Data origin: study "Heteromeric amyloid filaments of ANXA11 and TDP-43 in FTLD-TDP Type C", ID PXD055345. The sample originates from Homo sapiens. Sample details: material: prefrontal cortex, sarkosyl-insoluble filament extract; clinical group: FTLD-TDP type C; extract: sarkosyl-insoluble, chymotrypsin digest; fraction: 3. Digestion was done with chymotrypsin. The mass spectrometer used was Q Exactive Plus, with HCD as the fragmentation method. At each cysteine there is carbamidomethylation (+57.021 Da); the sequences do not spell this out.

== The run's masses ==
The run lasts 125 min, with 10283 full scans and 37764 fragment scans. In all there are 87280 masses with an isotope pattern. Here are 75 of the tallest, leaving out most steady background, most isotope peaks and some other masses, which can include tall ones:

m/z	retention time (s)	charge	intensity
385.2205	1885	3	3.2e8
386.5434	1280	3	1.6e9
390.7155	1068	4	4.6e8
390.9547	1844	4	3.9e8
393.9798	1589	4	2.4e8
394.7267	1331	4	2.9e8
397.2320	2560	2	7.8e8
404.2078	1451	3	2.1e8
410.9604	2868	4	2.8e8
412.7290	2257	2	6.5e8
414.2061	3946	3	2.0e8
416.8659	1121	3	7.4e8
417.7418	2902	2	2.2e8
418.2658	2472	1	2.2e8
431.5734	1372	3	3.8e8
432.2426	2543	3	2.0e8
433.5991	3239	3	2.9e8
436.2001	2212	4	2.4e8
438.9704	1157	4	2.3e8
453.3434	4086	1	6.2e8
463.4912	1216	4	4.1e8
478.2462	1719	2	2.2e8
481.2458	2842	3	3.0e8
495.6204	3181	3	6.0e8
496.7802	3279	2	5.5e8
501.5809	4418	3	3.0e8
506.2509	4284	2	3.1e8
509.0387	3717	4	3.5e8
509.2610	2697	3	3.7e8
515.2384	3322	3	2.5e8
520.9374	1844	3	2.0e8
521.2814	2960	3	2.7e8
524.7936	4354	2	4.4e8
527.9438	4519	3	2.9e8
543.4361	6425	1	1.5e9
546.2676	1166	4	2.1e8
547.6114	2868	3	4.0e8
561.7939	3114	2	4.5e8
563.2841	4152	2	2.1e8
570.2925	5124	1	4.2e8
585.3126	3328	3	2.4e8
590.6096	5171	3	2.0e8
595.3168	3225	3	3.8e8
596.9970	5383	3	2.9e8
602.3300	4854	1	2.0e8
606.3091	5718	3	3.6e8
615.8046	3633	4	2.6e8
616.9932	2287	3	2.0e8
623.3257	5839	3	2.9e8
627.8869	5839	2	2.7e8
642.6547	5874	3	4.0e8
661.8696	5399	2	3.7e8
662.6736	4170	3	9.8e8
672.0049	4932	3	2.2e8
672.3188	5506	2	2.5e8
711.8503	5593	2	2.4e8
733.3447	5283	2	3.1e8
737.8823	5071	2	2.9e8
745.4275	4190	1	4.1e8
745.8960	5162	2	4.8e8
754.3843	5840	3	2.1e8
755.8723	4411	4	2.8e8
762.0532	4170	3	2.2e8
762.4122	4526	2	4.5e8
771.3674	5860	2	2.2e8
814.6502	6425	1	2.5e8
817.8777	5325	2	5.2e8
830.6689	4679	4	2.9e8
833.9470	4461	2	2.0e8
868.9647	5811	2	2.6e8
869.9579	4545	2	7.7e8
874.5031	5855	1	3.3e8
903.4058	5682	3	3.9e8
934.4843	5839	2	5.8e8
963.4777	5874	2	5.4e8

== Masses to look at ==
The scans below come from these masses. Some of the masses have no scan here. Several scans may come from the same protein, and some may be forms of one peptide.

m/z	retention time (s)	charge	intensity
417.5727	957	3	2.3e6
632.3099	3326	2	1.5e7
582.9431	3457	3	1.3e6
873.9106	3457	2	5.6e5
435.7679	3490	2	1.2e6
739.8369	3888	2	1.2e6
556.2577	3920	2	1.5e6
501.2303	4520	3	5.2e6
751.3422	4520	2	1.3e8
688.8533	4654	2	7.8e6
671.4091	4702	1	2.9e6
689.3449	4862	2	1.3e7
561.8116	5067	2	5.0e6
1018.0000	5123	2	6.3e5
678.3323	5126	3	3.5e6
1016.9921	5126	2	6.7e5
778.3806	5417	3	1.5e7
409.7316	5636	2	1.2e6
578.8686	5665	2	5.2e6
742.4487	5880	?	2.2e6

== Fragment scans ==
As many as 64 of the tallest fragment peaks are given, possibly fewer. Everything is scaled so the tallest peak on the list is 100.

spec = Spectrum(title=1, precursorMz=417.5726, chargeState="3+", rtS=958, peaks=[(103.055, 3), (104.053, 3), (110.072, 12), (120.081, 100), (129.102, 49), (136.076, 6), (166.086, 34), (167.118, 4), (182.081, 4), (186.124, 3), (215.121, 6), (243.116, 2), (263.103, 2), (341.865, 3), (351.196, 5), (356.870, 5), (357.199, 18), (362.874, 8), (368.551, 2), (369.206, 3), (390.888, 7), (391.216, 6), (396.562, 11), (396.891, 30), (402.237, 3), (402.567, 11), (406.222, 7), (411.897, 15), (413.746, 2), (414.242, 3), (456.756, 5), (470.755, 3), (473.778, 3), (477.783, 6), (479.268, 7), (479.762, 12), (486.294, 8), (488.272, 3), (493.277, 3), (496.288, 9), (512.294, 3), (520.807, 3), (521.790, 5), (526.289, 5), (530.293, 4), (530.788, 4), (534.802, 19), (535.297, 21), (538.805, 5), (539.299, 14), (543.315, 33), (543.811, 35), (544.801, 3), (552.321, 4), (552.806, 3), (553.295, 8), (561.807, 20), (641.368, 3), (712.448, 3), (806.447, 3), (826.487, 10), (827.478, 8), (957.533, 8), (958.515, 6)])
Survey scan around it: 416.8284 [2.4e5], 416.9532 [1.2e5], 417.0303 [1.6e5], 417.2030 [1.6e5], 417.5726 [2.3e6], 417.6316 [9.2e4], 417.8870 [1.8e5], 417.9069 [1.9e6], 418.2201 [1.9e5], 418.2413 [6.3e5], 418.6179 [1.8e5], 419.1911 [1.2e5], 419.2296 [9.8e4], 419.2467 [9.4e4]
Top hit: KMGKKRIENF
Estimated probability: 99%
From: Dehydrogenase/reductase SDR family member 7 (DHRS7, Q9Y394)
Marked peaks: y1 166.09, y6 806.45, y8++ 496.29, y9++ 561.81, b8++ 486.29, b9++ 543.32, y2-NH3 263.10, y9-H2O++ 552.81, y9-NH3++ 553.30, b2-NH3 243.12, b8-NH3++ 477.78, b9-NH3++ 534.80, parent-NH3+++ 411.90, int GK 186.12, imm(M) 104.05, imm(F) 120.08

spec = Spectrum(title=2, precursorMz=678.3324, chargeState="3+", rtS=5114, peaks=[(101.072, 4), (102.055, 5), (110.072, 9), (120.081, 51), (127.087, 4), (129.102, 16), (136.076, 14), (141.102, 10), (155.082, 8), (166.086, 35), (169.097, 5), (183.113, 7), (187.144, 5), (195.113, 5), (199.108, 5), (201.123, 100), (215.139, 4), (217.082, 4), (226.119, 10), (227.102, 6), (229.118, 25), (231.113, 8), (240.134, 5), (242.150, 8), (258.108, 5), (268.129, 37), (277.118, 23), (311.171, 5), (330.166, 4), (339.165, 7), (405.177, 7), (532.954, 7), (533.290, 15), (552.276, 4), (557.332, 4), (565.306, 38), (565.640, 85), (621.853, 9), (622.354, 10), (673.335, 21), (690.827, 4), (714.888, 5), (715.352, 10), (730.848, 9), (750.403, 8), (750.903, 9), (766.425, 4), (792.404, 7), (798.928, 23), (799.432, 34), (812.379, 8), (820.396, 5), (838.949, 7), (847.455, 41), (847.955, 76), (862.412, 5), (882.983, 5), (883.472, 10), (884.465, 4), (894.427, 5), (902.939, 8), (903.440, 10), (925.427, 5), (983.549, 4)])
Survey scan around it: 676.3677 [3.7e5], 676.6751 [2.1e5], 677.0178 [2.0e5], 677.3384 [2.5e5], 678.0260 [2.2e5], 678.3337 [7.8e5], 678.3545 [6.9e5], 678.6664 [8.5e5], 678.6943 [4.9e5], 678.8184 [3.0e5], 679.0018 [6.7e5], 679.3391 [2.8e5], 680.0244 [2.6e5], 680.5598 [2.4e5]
Top hit: DLTDTGSHEAATKAVLQEF
Estimated probability: 60%
From: Dehydrogenase/reductase SDR family member 7 (DHRS7, Q9Y394), if the peptide is right
Marked peaks: y1 166.09, y17++ 902.94, b2 229.12, b3 330.17, y2-H2O 277.12, y3-H2O 405.18, y17-NH3++ 894.43, b14-H2O++ 690.83, a2 201.12, imm(Q) 101.07, imm(E) 102.06, imm(H) 110.07, imm(F) 120.08, y17++ isotope 903.44

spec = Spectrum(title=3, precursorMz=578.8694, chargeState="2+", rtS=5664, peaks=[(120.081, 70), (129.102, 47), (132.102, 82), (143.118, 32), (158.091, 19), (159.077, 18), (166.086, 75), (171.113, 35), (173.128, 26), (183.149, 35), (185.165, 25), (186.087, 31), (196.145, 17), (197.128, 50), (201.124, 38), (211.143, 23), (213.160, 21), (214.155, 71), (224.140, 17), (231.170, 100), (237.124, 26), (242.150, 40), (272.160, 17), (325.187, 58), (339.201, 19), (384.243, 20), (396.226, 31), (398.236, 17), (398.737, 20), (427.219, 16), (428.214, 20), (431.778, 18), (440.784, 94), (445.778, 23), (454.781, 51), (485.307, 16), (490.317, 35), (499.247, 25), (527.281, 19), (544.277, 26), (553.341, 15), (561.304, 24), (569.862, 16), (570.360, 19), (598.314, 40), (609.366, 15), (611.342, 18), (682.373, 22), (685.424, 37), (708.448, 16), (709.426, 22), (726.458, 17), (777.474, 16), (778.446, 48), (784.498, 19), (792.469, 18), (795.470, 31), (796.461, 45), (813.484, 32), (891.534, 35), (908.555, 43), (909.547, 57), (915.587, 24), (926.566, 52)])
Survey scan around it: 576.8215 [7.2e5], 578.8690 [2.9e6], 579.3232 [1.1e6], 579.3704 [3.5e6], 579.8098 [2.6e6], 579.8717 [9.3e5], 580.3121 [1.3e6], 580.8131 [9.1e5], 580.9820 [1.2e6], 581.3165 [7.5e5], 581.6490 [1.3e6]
Top hit: QLSKLGVSLVL
Estimated probability: 99%
From: Dehydrogenase/reductase SDR family member 7 (DHRS7, Q9Y394)
Marked peaks: y1 132.10, y2 231.17, y9 915.59, b2 242.15, b5 570.36, b7 726.46, b8 813.48, b9 926.57, y2-H2O 213.16, b2-H2O 224.14, b6-H2O 609.37, b7-NH3 709.43, b8-H2O 795.47, b8-NH3 796.46, b8-H2O++ 398.24, b9-H2O 908.56, b9-NH3 909.55, b9-H2O++ 454.78, a2 214.16, parent-H2O++ 569.86

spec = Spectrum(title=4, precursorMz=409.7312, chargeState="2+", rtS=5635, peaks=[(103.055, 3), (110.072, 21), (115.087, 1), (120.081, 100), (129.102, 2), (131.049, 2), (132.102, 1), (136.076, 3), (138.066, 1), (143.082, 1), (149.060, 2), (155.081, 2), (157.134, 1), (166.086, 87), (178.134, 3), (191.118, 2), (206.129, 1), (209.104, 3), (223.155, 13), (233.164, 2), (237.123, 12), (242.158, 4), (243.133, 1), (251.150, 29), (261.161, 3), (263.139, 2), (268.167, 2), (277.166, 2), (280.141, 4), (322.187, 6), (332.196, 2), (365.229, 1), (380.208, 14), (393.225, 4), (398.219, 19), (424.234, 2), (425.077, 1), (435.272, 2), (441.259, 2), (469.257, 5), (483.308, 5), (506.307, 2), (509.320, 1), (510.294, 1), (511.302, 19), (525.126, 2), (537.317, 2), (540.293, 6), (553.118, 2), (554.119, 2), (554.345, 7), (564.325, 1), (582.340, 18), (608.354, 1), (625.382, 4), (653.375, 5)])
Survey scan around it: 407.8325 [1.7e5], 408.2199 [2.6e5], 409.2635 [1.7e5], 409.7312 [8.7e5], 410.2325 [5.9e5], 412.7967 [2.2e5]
Top hit: HLFIAAF
Estimated probability: 90%
From: Myelin proteolipid protein (PLP1, P60201)
Marked peaks: y1 166.09, y2 237.12, b2 251.15, b3 398.22, b4 511.30, b5 582.34, b6 653.38, b3-H2O 380.21, b5-H2O 564.33, a2 223.16, a4 483.31, a5 554.35, a6 625.38, int AA-CO 115.09, int AA 143.08, int LF-CO 233.16, int LF 261.16, int FIA 332.20, imm(H) 110.07, imm(F) 120.08

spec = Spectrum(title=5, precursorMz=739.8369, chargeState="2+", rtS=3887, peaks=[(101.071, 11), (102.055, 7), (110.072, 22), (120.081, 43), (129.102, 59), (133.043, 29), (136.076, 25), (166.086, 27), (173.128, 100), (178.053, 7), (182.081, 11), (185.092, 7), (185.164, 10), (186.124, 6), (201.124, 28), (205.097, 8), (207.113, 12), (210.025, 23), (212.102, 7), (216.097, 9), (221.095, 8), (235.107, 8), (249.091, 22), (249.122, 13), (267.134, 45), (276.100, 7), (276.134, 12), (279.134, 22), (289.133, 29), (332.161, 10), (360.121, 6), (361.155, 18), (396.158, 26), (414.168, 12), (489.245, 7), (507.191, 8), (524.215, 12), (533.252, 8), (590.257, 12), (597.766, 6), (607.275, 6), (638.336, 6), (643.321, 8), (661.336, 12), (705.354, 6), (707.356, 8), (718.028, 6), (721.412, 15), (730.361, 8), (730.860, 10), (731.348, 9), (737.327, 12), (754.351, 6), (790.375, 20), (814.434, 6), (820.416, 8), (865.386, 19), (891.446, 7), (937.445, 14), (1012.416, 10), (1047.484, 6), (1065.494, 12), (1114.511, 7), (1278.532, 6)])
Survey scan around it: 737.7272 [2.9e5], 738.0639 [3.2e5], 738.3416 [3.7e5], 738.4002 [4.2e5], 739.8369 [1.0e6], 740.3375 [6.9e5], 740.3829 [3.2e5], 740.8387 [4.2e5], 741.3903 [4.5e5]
Top hit: SICKTAEFQM(ox)TF
Estimated probability: 99%
From: Myelin proteolipid protein (PLP1, P60201)
Marked peaks: y1 166.09, y2 267.13, y3 414.17, y10 1278.53, b2 201.12, b3 361.16, b4 489.25, b6 661.34, b7 790.38, b8 937.45, b9 1065.49, b9++ 533.25, y2-H2O 249.12, y3-H2O 396.16, y4-H2O 524.22, b6-H2O 643.32, b9-H2O 1047.48, b10-H2O++ 597.77, a2 173.13, int M(ox)T-CO 221.10, int M(ox)T 249.09, int QM(ox) 276.10, int FQ 276.13, int CK 289.13, imm(Q) 101.07, imm(E) 102.06, imm(F) 120.08, imm(C(cam)) 133.04

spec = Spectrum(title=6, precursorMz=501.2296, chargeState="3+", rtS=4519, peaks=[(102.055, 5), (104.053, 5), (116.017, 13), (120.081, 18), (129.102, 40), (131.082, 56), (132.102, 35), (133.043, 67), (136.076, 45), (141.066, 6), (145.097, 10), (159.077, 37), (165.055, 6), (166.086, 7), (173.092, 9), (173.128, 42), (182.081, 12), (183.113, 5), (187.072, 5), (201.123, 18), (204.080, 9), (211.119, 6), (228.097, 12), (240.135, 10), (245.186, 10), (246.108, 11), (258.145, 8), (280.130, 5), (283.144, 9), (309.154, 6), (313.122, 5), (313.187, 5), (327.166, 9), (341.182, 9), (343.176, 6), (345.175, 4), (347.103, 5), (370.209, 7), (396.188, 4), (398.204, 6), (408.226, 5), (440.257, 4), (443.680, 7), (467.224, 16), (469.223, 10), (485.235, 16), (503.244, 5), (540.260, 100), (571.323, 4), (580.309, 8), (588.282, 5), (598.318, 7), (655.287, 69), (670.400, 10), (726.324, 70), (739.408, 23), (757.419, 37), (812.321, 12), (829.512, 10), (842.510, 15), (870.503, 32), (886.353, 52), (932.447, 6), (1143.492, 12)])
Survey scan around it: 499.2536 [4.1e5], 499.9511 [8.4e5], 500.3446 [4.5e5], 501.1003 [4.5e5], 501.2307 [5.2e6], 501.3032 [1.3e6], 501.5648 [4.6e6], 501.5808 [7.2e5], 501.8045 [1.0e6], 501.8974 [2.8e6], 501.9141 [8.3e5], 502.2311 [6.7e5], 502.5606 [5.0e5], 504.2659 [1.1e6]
Top hit: SASIGSLCADARMY
Estimated probability: 99%
From: Myelin proteolipid protein (PLP1, P60201)
Marked peaks: y1 182.08, y2 313.12, y3 469.22, y4 540.26, y5 655.29, y6 726.32, y7 886.35, y7++ 443.68, y10 1143.49, b2 159.08, b3 246.11, b6 503.24, b2-H2O 141.07, b3-H2O 228.10, b4-H2O 341.18, b5-H2O 398.20, b6-H2O 485.24, b7-H2O 598.32, a2 131.08, int SI-CO 173.13, int SI-H2O 183.11, int AD 187.07, int SI 201.12, int SIG-H2O 240.14, int SIG 258.15, int SIGS 345.18, int CAD 347.10, imm(M) 104.05, imm(C(cam)) 133.04, imm(Y) 136.08

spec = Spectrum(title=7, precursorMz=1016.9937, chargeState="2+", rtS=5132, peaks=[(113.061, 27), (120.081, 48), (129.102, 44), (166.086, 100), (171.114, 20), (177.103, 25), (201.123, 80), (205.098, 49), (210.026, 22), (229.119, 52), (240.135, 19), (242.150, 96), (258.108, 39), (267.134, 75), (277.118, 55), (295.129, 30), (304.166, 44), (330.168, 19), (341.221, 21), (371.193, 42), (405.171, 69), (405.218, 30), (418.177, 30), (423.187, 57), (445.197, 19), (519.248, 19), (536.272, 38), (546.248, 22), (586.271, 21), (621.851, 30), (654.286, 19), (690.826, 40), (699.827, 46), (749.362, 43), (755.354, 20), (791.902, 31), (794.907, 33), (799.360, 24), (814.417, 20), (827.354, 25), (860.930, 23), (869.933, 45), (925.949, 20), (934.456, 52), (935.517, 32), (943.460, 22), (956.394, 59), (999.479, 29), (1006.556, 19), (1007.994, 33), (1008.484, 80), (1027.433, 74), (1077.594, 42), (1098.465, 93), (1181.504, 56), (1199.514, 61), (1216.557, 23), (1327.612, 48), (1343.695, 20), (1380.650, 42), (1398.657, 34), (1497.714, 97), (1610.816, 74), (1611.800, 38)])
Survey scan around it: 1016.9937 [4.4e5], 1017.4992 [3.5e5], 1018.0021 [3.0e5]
Top hit: DLTDTGSHEAATKAVLQEF
Estimated probability: 99%
From: Dehydrogenase/reductase SDR family member 7 (DHRS7, Q9Y394)
Marked peaks: y1 166.09, y2 295.13, y3 423.19, y4 536.27, y8 935.52, y9 1006.56, y10 1077.59, y12 1343.70, y15++ 794.91, b2 229.12, b3 330.17, b4 445.20, b8 827.35, b9 956.39, b10 1027.43, b11 1098.47, b12 1199.51, b13 1327.61, b14 1398.66, b14++ 699.83, b15 1497.71, b15++ 749.36, b16 1610.82, b17++ 869.93, b18++ 934.46, y2-H2O 277.12, y4-NH3 519.25, b12-H2O 1181.50, b14-H2O 1380.65, b14-H2O++ 690.83, b17-H2O++ 860.93, b18-NH3++ 925.95, a2 201.12, a8 799.36, parent-H2O++ 1007.99, parent-NH3++ 1008.48, int AV 171.11, int LQ 242.15, int QE 258.11, int VLQ 341.22, int LQE 371.19, imm(F) 120.08

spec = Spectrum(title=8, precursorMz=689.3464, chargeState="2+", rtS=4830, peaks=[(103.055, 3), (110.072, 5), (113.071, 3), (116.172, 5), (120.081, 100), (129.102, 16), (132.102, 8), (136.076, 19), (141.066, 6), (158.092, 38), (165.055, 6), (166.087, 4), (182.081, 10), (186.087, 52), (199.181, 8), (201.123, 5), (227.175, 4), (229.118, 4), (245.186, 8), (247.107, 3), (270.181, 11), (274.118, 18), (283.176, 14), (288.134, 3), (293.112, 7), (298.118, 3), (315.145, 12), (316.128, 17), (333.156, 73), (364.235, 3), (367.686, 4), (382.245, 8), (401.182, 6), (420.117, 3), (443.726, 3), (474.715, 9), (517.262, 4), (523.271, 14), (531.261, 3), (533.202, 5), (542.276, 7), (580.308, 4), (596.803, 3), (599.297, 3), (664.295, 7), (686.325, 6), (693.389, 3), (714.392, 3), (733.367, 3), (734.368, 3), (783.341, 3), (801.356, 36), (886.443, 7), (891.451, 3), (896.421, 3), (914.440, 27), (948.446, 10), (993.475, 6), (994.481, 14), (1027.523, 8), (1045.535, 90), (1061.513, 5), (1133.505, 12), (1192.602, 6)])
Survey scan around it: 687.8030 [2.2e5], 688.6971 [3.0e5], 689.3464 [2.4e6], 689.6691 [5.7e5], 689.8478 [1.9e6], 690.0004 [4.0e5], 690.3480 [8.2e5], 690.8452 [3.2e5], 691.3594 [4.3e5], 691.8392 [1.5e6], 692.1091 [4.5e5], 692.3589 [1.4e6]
Top hit: NAFPGKVCGSN(deam)LL
Estimated probability: 95%
From: Myelin proteolipid protein (PLP1, P60201)
Marked peaks: y1 132.10, y2 245.19, y6 664.30, y10 1045.54, y10++ 523.27, y11 1192.60, y11++ 596.80, b2 186.09, b3 333.16, b7 714.39, b11 1133.51, y2-H2O 227.18, y10-H2O 1027.52, b3-H2O 315.15, b3-NH3 316.13, a2 158.09, int N(deam)L-CO 201.12, int N(deam)L 229.12, int PGK 283.18, int PGKV 382.25, int CGSN(deam) 420.12, int PGKVC 542.28, int PGKVCG 599.30, imm(F) 120.08

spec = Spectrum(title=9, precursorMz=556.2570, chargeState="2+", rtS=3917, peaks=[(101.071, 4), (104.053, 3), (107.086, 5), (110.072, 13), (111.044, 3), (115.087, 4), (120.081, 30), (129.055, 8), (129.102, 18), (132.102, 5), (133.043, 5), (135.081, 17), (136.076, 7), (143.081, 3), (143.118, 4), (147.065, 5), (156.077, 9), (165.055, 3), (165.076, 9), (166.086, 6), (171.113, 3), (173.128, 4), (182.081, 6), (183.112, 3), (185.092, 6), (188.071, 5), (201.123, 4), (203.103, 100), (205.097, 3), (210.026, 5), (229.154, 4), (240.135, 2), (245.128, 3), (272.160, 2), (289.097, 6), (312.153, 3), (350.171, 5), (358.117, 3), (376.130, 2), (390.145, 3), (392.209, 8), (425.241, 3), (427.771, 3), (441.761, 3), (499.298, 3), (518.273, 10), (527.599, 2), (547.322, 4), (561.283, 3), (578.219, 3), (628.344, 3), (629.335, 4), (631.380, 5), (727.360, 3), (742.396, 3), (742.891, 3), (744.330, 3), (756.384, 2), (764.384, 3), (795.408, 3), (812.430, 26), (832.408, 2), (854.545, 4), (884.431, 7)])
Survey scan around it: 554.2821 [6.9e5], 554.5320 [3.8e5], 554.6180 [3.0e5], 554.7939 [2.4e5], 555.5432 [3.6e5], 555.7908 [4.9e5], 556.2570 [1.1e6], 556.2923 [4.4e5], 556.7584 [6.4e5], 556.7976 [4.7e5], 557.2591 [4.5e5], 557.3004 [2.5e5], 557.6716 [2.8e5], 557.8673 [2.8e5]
Top hit: TTCQSIAFPS
Estimated probability: 40%
From: Myelin proteolipid protein (PLP1, P60201), if the peptide is right
Marked peaks: y3 350.17, b2 203.10, b5 578.22, b2-H2O 185.09, b7-H2O 744.33, int SIA 272.16, int CQS-H2O 358.12, int CQS 376.13, int TCQ 390.15, imm(Q) 101.07, imm(F) 120.08, imm(C(cam)) 133.04

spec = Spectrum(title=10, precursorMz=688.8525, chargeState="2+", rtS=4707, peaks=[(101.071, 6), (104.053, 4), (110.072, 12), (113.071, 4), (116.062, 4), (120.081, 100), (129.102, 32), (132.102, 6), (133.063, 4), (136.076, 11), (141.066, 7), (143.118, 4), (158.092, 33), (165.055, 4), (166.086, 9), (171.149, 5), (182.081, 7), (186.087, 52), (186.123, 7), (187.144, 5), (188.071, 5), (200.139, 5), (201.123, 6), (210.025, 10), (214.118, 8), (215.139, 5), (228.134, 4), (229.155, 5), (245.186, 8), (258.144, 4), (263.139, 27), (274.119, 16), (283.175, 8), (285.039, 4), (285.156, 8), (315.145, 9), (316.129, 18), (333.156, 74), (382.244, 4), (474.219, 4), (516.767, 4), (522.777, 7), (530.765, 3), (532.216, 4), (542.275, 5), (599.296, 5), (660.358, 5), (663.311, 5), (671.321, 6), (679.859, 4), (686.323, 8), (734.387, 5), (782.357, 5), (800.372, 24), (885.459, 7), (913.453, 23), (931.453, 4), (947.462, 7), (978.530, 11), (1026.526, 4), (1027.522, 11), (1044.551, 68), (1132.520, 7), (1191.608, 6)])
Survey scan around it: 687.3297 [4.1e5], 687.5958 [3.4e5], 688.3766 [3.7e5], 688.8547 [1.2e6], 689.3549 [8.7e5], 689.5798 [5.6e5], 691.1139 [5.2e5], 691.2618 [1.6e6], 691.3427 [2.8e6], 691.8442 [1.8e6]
Relative to scan 8, this peptide measures about 0.99 Da lighter. Recurring here: that scan's b2, b3, y1 and y2. Shifted by that mass, divided by the ion's charge: that scan's b11 to 1132.52, y6 to 663.31, y10 to 1044.55, y10++ to 522.78.
Top hit: NAFPGKVCGSNLL
Estimated probability: 99%
From: Myelin proteolipid protein (PLP1, P60201)
Marked peaks: y1 132.10, y2 245.19, y6 663.31, y10 1044.55, y10++ 522.78, b2 186.09, b3 333.16, b9 931.45, b11 1132.52, y10-NH3 1027.52, b3-H2O 315.15, b3-NH3 316.13, a2 158.09, int GK 186.12, int NL-CO 200.14, int NL 228.13, int PGK 283.18, int PGKV 382.24, int PGKVC 542.28, int PGKVCG 599.30, imm(F) 120.08

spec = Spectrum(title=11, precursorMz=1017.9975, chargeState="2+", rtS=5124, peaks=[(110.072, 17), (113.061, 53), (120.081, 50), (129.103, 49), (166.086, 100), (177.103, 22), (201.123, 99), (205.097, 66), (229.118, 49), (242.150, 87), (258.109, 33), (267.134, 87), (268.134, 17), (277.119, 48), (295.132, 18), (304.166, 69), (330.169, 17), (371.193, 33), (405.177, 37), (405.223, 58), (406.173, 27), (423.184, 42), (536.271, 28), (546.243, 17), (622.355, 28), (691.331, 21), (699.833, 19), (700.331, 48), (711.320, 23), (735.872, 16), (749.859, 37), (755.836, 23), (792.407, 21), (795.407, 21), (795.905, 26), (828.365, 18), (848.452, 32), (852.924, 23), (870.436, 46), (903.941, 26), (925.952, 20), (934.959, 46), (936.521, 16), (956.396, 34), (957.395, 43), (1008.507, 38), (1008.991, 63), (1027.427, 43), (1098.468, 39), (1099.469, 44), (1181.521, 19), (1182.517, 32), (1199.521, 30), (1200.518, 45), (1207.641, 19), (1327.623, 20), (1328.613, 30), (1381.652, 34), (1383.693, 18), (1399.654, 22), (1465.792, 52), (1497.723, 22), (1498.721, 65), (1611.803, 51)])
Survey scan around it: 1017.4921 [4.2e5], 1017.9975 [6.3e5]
Top hit: DLTDTGSHEAATKAVLQEF via the M+2 peak
Estimated probability: 98%
From: Dehydrogenase/reductase SDR family member 7 (DHRS7, Q9Y394)
Marked peaks: y1 166.09, y2 295.13, y3 423.18, y4 536.27, b2 229.12, b3 330.17, b5 546.24, b9 956.40, b10 1027.43, b11 1098.47, b12 1199.52, b13 1327.62, b14++ 699.83, b15 1497.72, y2-H2O 277.12, y3-H2O 405.18, y14-NH3++ 735.87, b12-H2O 1181.52, b18-NH3++ 925.95, a2 201.12, int LQE 371.19, imm(H) 110.07, imm(F) 120.08, b14++ isotope 700.33, b9 isotope 957.40, b11 isotope 1099.47, b12-H2O isotope 1182.52, b12 isotope 1200.52, b15 isotope 1498.72

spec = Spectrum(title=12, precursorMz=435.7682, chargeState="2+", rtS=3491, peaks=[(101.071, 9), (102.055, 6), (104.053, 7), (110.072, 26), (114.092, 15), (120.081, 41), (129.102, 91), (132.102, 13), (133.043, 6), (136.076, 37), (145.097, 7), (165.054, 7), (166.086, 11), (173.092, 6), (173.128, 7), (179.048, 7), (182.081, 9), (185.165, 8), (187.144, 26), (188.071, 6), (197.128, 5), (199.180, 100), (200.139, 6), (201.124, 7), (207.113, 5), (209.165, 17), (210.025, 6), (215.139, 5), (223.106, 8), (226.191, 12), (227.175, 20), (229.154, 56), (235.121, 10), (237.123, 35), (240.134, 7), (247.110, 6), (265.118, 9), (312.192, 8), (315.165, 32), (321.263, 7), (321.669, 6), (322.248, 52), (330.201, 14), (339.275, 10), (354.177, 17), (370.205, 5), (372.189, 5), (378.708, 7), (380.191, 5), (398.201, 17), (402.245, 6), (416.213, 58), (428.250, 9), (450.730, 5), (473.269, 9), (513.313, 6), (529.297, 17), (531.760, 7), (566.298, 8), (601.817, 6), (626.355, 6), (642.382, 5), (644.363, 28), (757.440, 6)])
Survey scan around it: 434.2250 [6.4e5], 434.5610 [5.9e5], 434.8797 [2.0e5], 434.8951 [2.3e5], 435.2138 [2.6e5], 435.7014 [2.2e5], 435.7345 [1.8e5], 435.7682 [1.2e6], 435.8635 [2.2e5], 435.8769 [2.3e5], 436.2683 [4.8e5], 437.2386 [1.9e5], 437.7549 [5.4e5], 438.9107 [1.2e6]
Top hit: LLGEKTPL
Estimated probability: 90%
Alternatives: IISSQIPL (confidence 5%)
Another sequence also explains some of the peaks.
From: Zinc finger matrin-type protein 4 (ZMAT4, Q9H898)
Marked peaks (first sequence): y1 132.10, y2 229.15, y3 330.20, y6 644.36, y7 757.44, b2 227.18, b6 642.38, y1-H2O 114.09, y3-H2O 312.19, y6-H2O 626.36, b2-H2O 209.17, a2 199.18, int GEK 315.17, int GEKT 416.21, int LGEK 428.25, imm(E) 102.06

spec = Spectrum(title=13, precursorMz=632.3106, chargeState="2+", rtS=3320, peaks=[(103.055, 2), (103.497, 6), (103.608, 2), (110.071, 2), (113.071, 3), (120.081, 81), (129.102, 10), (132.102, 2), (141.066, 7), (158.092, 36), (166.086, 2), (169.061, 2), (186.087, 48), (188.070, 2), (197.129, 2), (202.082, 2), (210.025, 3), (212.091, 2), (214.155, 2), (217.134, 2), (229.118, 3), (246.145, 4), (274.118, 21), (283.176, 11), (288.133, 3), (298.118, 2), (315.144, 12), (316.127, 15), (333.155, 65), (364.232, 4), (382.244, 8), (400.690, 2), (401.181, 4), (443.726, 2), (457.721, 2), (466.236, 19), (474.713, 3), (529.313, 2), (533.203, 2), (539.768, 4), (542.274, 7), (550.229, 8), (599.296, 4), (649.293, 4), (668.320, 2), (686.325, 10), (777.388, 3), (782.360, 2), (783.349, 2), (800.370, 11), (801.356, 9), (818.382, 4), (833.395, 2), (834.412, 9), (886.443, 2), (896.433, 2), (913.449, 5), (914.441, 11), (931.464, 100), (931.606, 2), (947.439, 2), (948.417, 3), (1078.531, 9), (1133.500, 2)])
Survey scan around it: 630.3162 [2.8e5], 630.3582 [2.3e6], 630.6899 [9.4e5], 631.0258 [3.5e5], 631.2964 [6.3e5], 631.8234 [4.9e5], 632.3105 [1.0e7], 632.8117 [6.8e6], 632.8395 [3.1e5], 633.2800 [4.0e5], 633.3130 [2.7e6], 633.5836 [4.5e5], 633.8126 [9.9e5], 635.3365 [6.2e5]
Relative to scan 10, the neutral mass is about 113.08 Da lighter. The peaks in common include scan 10's b2, b3 and y1. Shifted by that mass, divided by the ion's charge: scan 10's y6 to 550.23 (y5 here), y10 to 931.46 (y9 here), y10++ to 466.24 (y9++ here).
Top hit: NAFPGKVCGSNL
Estimated probability: 99%
From: Myelin proteolipid protein (PLP1, P60201)
Marked peaks: y1 132.10, y2 246.15, y5 550.23, y6 649.29, y7 777.39, y8 834.41, y9 931.46, y9++ 466.24, y10 1078.53, y10++ 539.77, b2 186.09, b3 333.16, y2-NH3 229.12, y5-NH3 533.20, y9-NH3 914.44, b2-NH3 169.06, b3-H2O 315.14, b3-NH3 316.13, a2 158.09, int SN 202.08, int PGK 283.18, int PGKV 382.24, int PGKVC 542.27, int PGKVCG 599.30, imm(F) 120.08

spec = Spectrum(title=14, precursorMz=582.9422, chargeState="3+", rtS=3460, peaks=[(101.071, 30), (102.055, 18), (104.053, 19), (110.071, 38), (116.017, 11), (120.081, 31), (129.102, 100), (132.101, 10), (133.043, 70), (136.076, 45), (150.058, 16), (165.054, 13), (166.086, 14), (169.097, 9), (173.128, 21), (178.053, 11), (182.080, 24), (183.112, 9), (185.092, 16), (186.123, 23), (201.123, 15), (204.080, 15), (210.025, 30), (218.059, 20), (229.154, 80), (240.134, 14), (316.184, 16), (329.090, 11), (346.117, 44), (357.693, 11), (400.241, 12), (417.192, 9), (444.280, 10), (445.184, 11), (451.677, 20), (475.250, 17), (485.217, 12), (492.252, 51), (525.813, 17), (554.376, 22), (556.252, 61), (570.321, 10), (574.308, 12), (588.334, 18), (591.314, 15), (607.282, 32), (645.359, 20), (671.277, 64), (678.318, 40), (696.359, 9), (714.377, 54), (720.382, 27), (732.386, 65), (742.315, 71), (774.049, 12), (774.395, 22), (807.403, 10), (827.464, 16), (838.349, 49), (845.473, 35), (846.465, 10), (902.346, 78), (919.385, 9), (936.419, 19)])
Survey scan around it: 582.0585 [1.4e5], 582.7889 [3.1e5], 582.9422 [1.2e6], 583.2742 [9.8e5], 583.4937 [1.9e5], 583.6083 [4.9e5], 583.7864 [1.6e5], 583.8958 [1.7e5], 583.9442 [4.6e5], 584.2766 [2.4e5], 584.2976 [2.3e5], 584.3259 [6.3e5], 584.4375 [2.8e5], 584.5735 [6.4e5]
Top hit: KTSASIGSLCADARM(ox)Y
Estimated probability: 99%
From: Myelin proteolipid protein (PLP1, P60201)
Marked peaks: y1 182.08, y3 485.22, y4 556.25, y5 671.28, y6 742.32, y7 902.35, y7++ 451.68, b5 475.25, b6 588.33, b7 645.36, b8 732.39, b9 845.47, y4-CH4SO 492.25, y5-CH4SO 607.28, y6-CH4SO 678.32, y7-CH4SO 838.35, b6-H2O 570.32, b8-H2O 714.38, b8-H2O++ 357.69, b9-H2O 827.46, imm(M) 104.05, imm(C(cam)) 133.04, imm(Y) 136.08

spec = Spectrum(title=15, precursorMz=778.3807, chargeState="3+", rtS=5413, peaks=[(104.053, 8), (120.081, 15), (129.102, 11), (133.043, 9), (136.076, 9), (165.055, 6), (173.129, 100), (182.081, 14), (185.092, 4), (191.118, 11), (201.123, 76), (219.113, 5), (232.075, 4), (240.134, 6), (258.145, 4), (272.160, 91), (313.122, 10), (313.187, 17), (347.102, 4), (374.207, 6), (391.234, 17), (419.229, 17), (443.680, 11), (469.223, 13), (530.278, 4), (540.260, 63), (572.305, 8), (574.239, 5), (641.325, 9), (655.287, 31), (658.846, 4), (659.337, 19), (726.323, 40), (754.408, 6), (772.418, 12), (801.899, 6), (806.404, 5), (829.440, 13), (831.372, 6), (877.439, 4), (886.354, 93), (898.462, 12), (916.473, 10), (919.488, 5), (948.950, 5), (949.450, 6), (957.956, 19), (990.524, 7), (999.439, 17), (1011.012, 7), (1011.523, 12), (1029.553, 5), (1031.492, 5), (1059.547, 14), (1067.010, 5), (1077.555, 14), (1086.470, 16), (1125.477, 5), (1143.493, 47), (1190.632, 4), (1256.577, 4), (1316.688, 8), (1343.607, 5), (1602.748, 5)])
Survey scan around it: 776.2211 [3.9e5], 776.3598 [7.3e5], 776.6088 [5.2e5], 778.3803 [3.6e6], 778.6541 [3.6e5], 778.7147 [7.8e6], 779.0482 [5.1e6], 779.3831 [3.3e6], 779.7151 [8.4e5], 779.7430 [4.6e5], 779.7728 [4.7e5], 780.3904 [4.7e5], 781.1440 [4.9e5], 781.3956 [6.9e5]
Relative to scan 6, the neutral mass is about 831.45 Da heavier. The peaks in common include scan 6's y2, y3, y4, y5, y6, y7, y7++ and y10. Shifted by that mass: scan 6's b2 to 990.52 (b10 here), b3 to 1077.56 (b11 here).
Top hit: SIAFPSKTSASIGSLCADARMY
Estimated probability: 99%
From: Myelin proteolipid protein (PLP1, P60201)
Marked peaks: y1 182.08, y2 313.12, y3 469.22, y4 540.26, y5 655.29, y6 726.32, y7 886.35, y7++ 443.68, y8 999.44, y9 1086.47, y10 1143.49, y11 1256.58, y12 1343.61, y18++ 957.96, y19++ 1031.49, y20++ 1067.01, b2 201.12, b3 272.16, b4 419.23, b9 919.49, b10 990.52, b11 1077.56, b12 1190.63, b20++ 1011.01, y10-H2O 1125.48, y18-H2O++ 948.95, y18-NH3++ 949.45, b11-H2O 1059.55, b11-H2O++ 530.28, b14-H2O 1316.69, b14-H2O++ 658.85, b14-NH3++ 659.34, a2 173.13, a4 391.23, int PS 185.09, int AF-CO 191.12, int AF 219.11, int CA 232.08, int SIG-H2O 240.13, int SIG 258.15, int PSK 313.19, int CAD 347.10, int PSKTSA 572.31, imm(M) 104.05, imm(F) 120.08, imm(C(cam)) 133.04, imm(Y) 136.08, b20++ isotope 1011.52

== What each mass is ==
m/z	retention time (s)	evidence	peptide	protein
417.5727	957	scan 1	KMGKKRIENF	DHRS7
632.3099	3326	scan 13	NAFPGKVCGSNL	PLP1
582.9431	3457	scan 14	KTSASIGSLCADARM(ox)Y	PLP1
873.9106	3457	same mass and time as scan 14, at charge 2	KTSASIGSLCADARM(ox)Y	PLP1
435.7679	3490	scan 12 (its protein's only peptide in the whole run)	LLGEKTPL	ZMAT4 (rests on one peptide)
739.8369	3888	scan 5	SICKTAEFQM(ox)TF	PLP1
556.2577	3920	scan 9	TTCQSIAFPS (only a guess)	PLP1, if the peptide is right
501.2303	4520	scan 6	SASIGSLCADARMY	PLP1
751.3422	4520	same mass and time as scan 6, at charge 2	SASIGSLCADARMY	PLP1
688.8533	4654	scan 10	NAFPGKVCGSNLL	PLP1
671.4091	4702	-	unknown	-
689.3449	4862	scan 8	NAFPGKVCGSN(deam)LL	PLP1
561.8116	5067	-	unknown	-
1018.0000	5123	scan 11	DLTDTGSHEAATKAVLQEF via the M+2 peak	DHRS7
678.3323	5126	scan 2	DLTDTGSHEAATKAVLQEF (uncertain)	DHRS7, if the peptide is right
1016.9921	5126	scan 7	DLTDTGSHEAATKAVLQEF	DHRS7
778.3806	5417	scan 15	SIAFPSKTSASIGSLCADARMY	PLP1
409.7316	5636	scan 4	HLFIAAF	PLP1
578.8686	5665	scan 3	QLSKLGVSLVL	DHRS7
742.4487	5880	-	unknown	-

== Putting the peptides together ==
- Scans 1, 3, 7 and 11: 3 peptides of Dehydrogenase/reductase SDR family member 7 (DHRS7, Q9Y394). These scans cover residues 69-79, 111-129 and 311-320 of its 339 residues. Scan 2 may belong here too.
- Scans 4, 5, 6, 8, 10, 13, 14 and 15: 7 peptides of Myelin proteolipid protein (PLP1, P60201). These scans cover residues 186-207 and 213-244 of its 277 residues. Scan 9 may belong here too.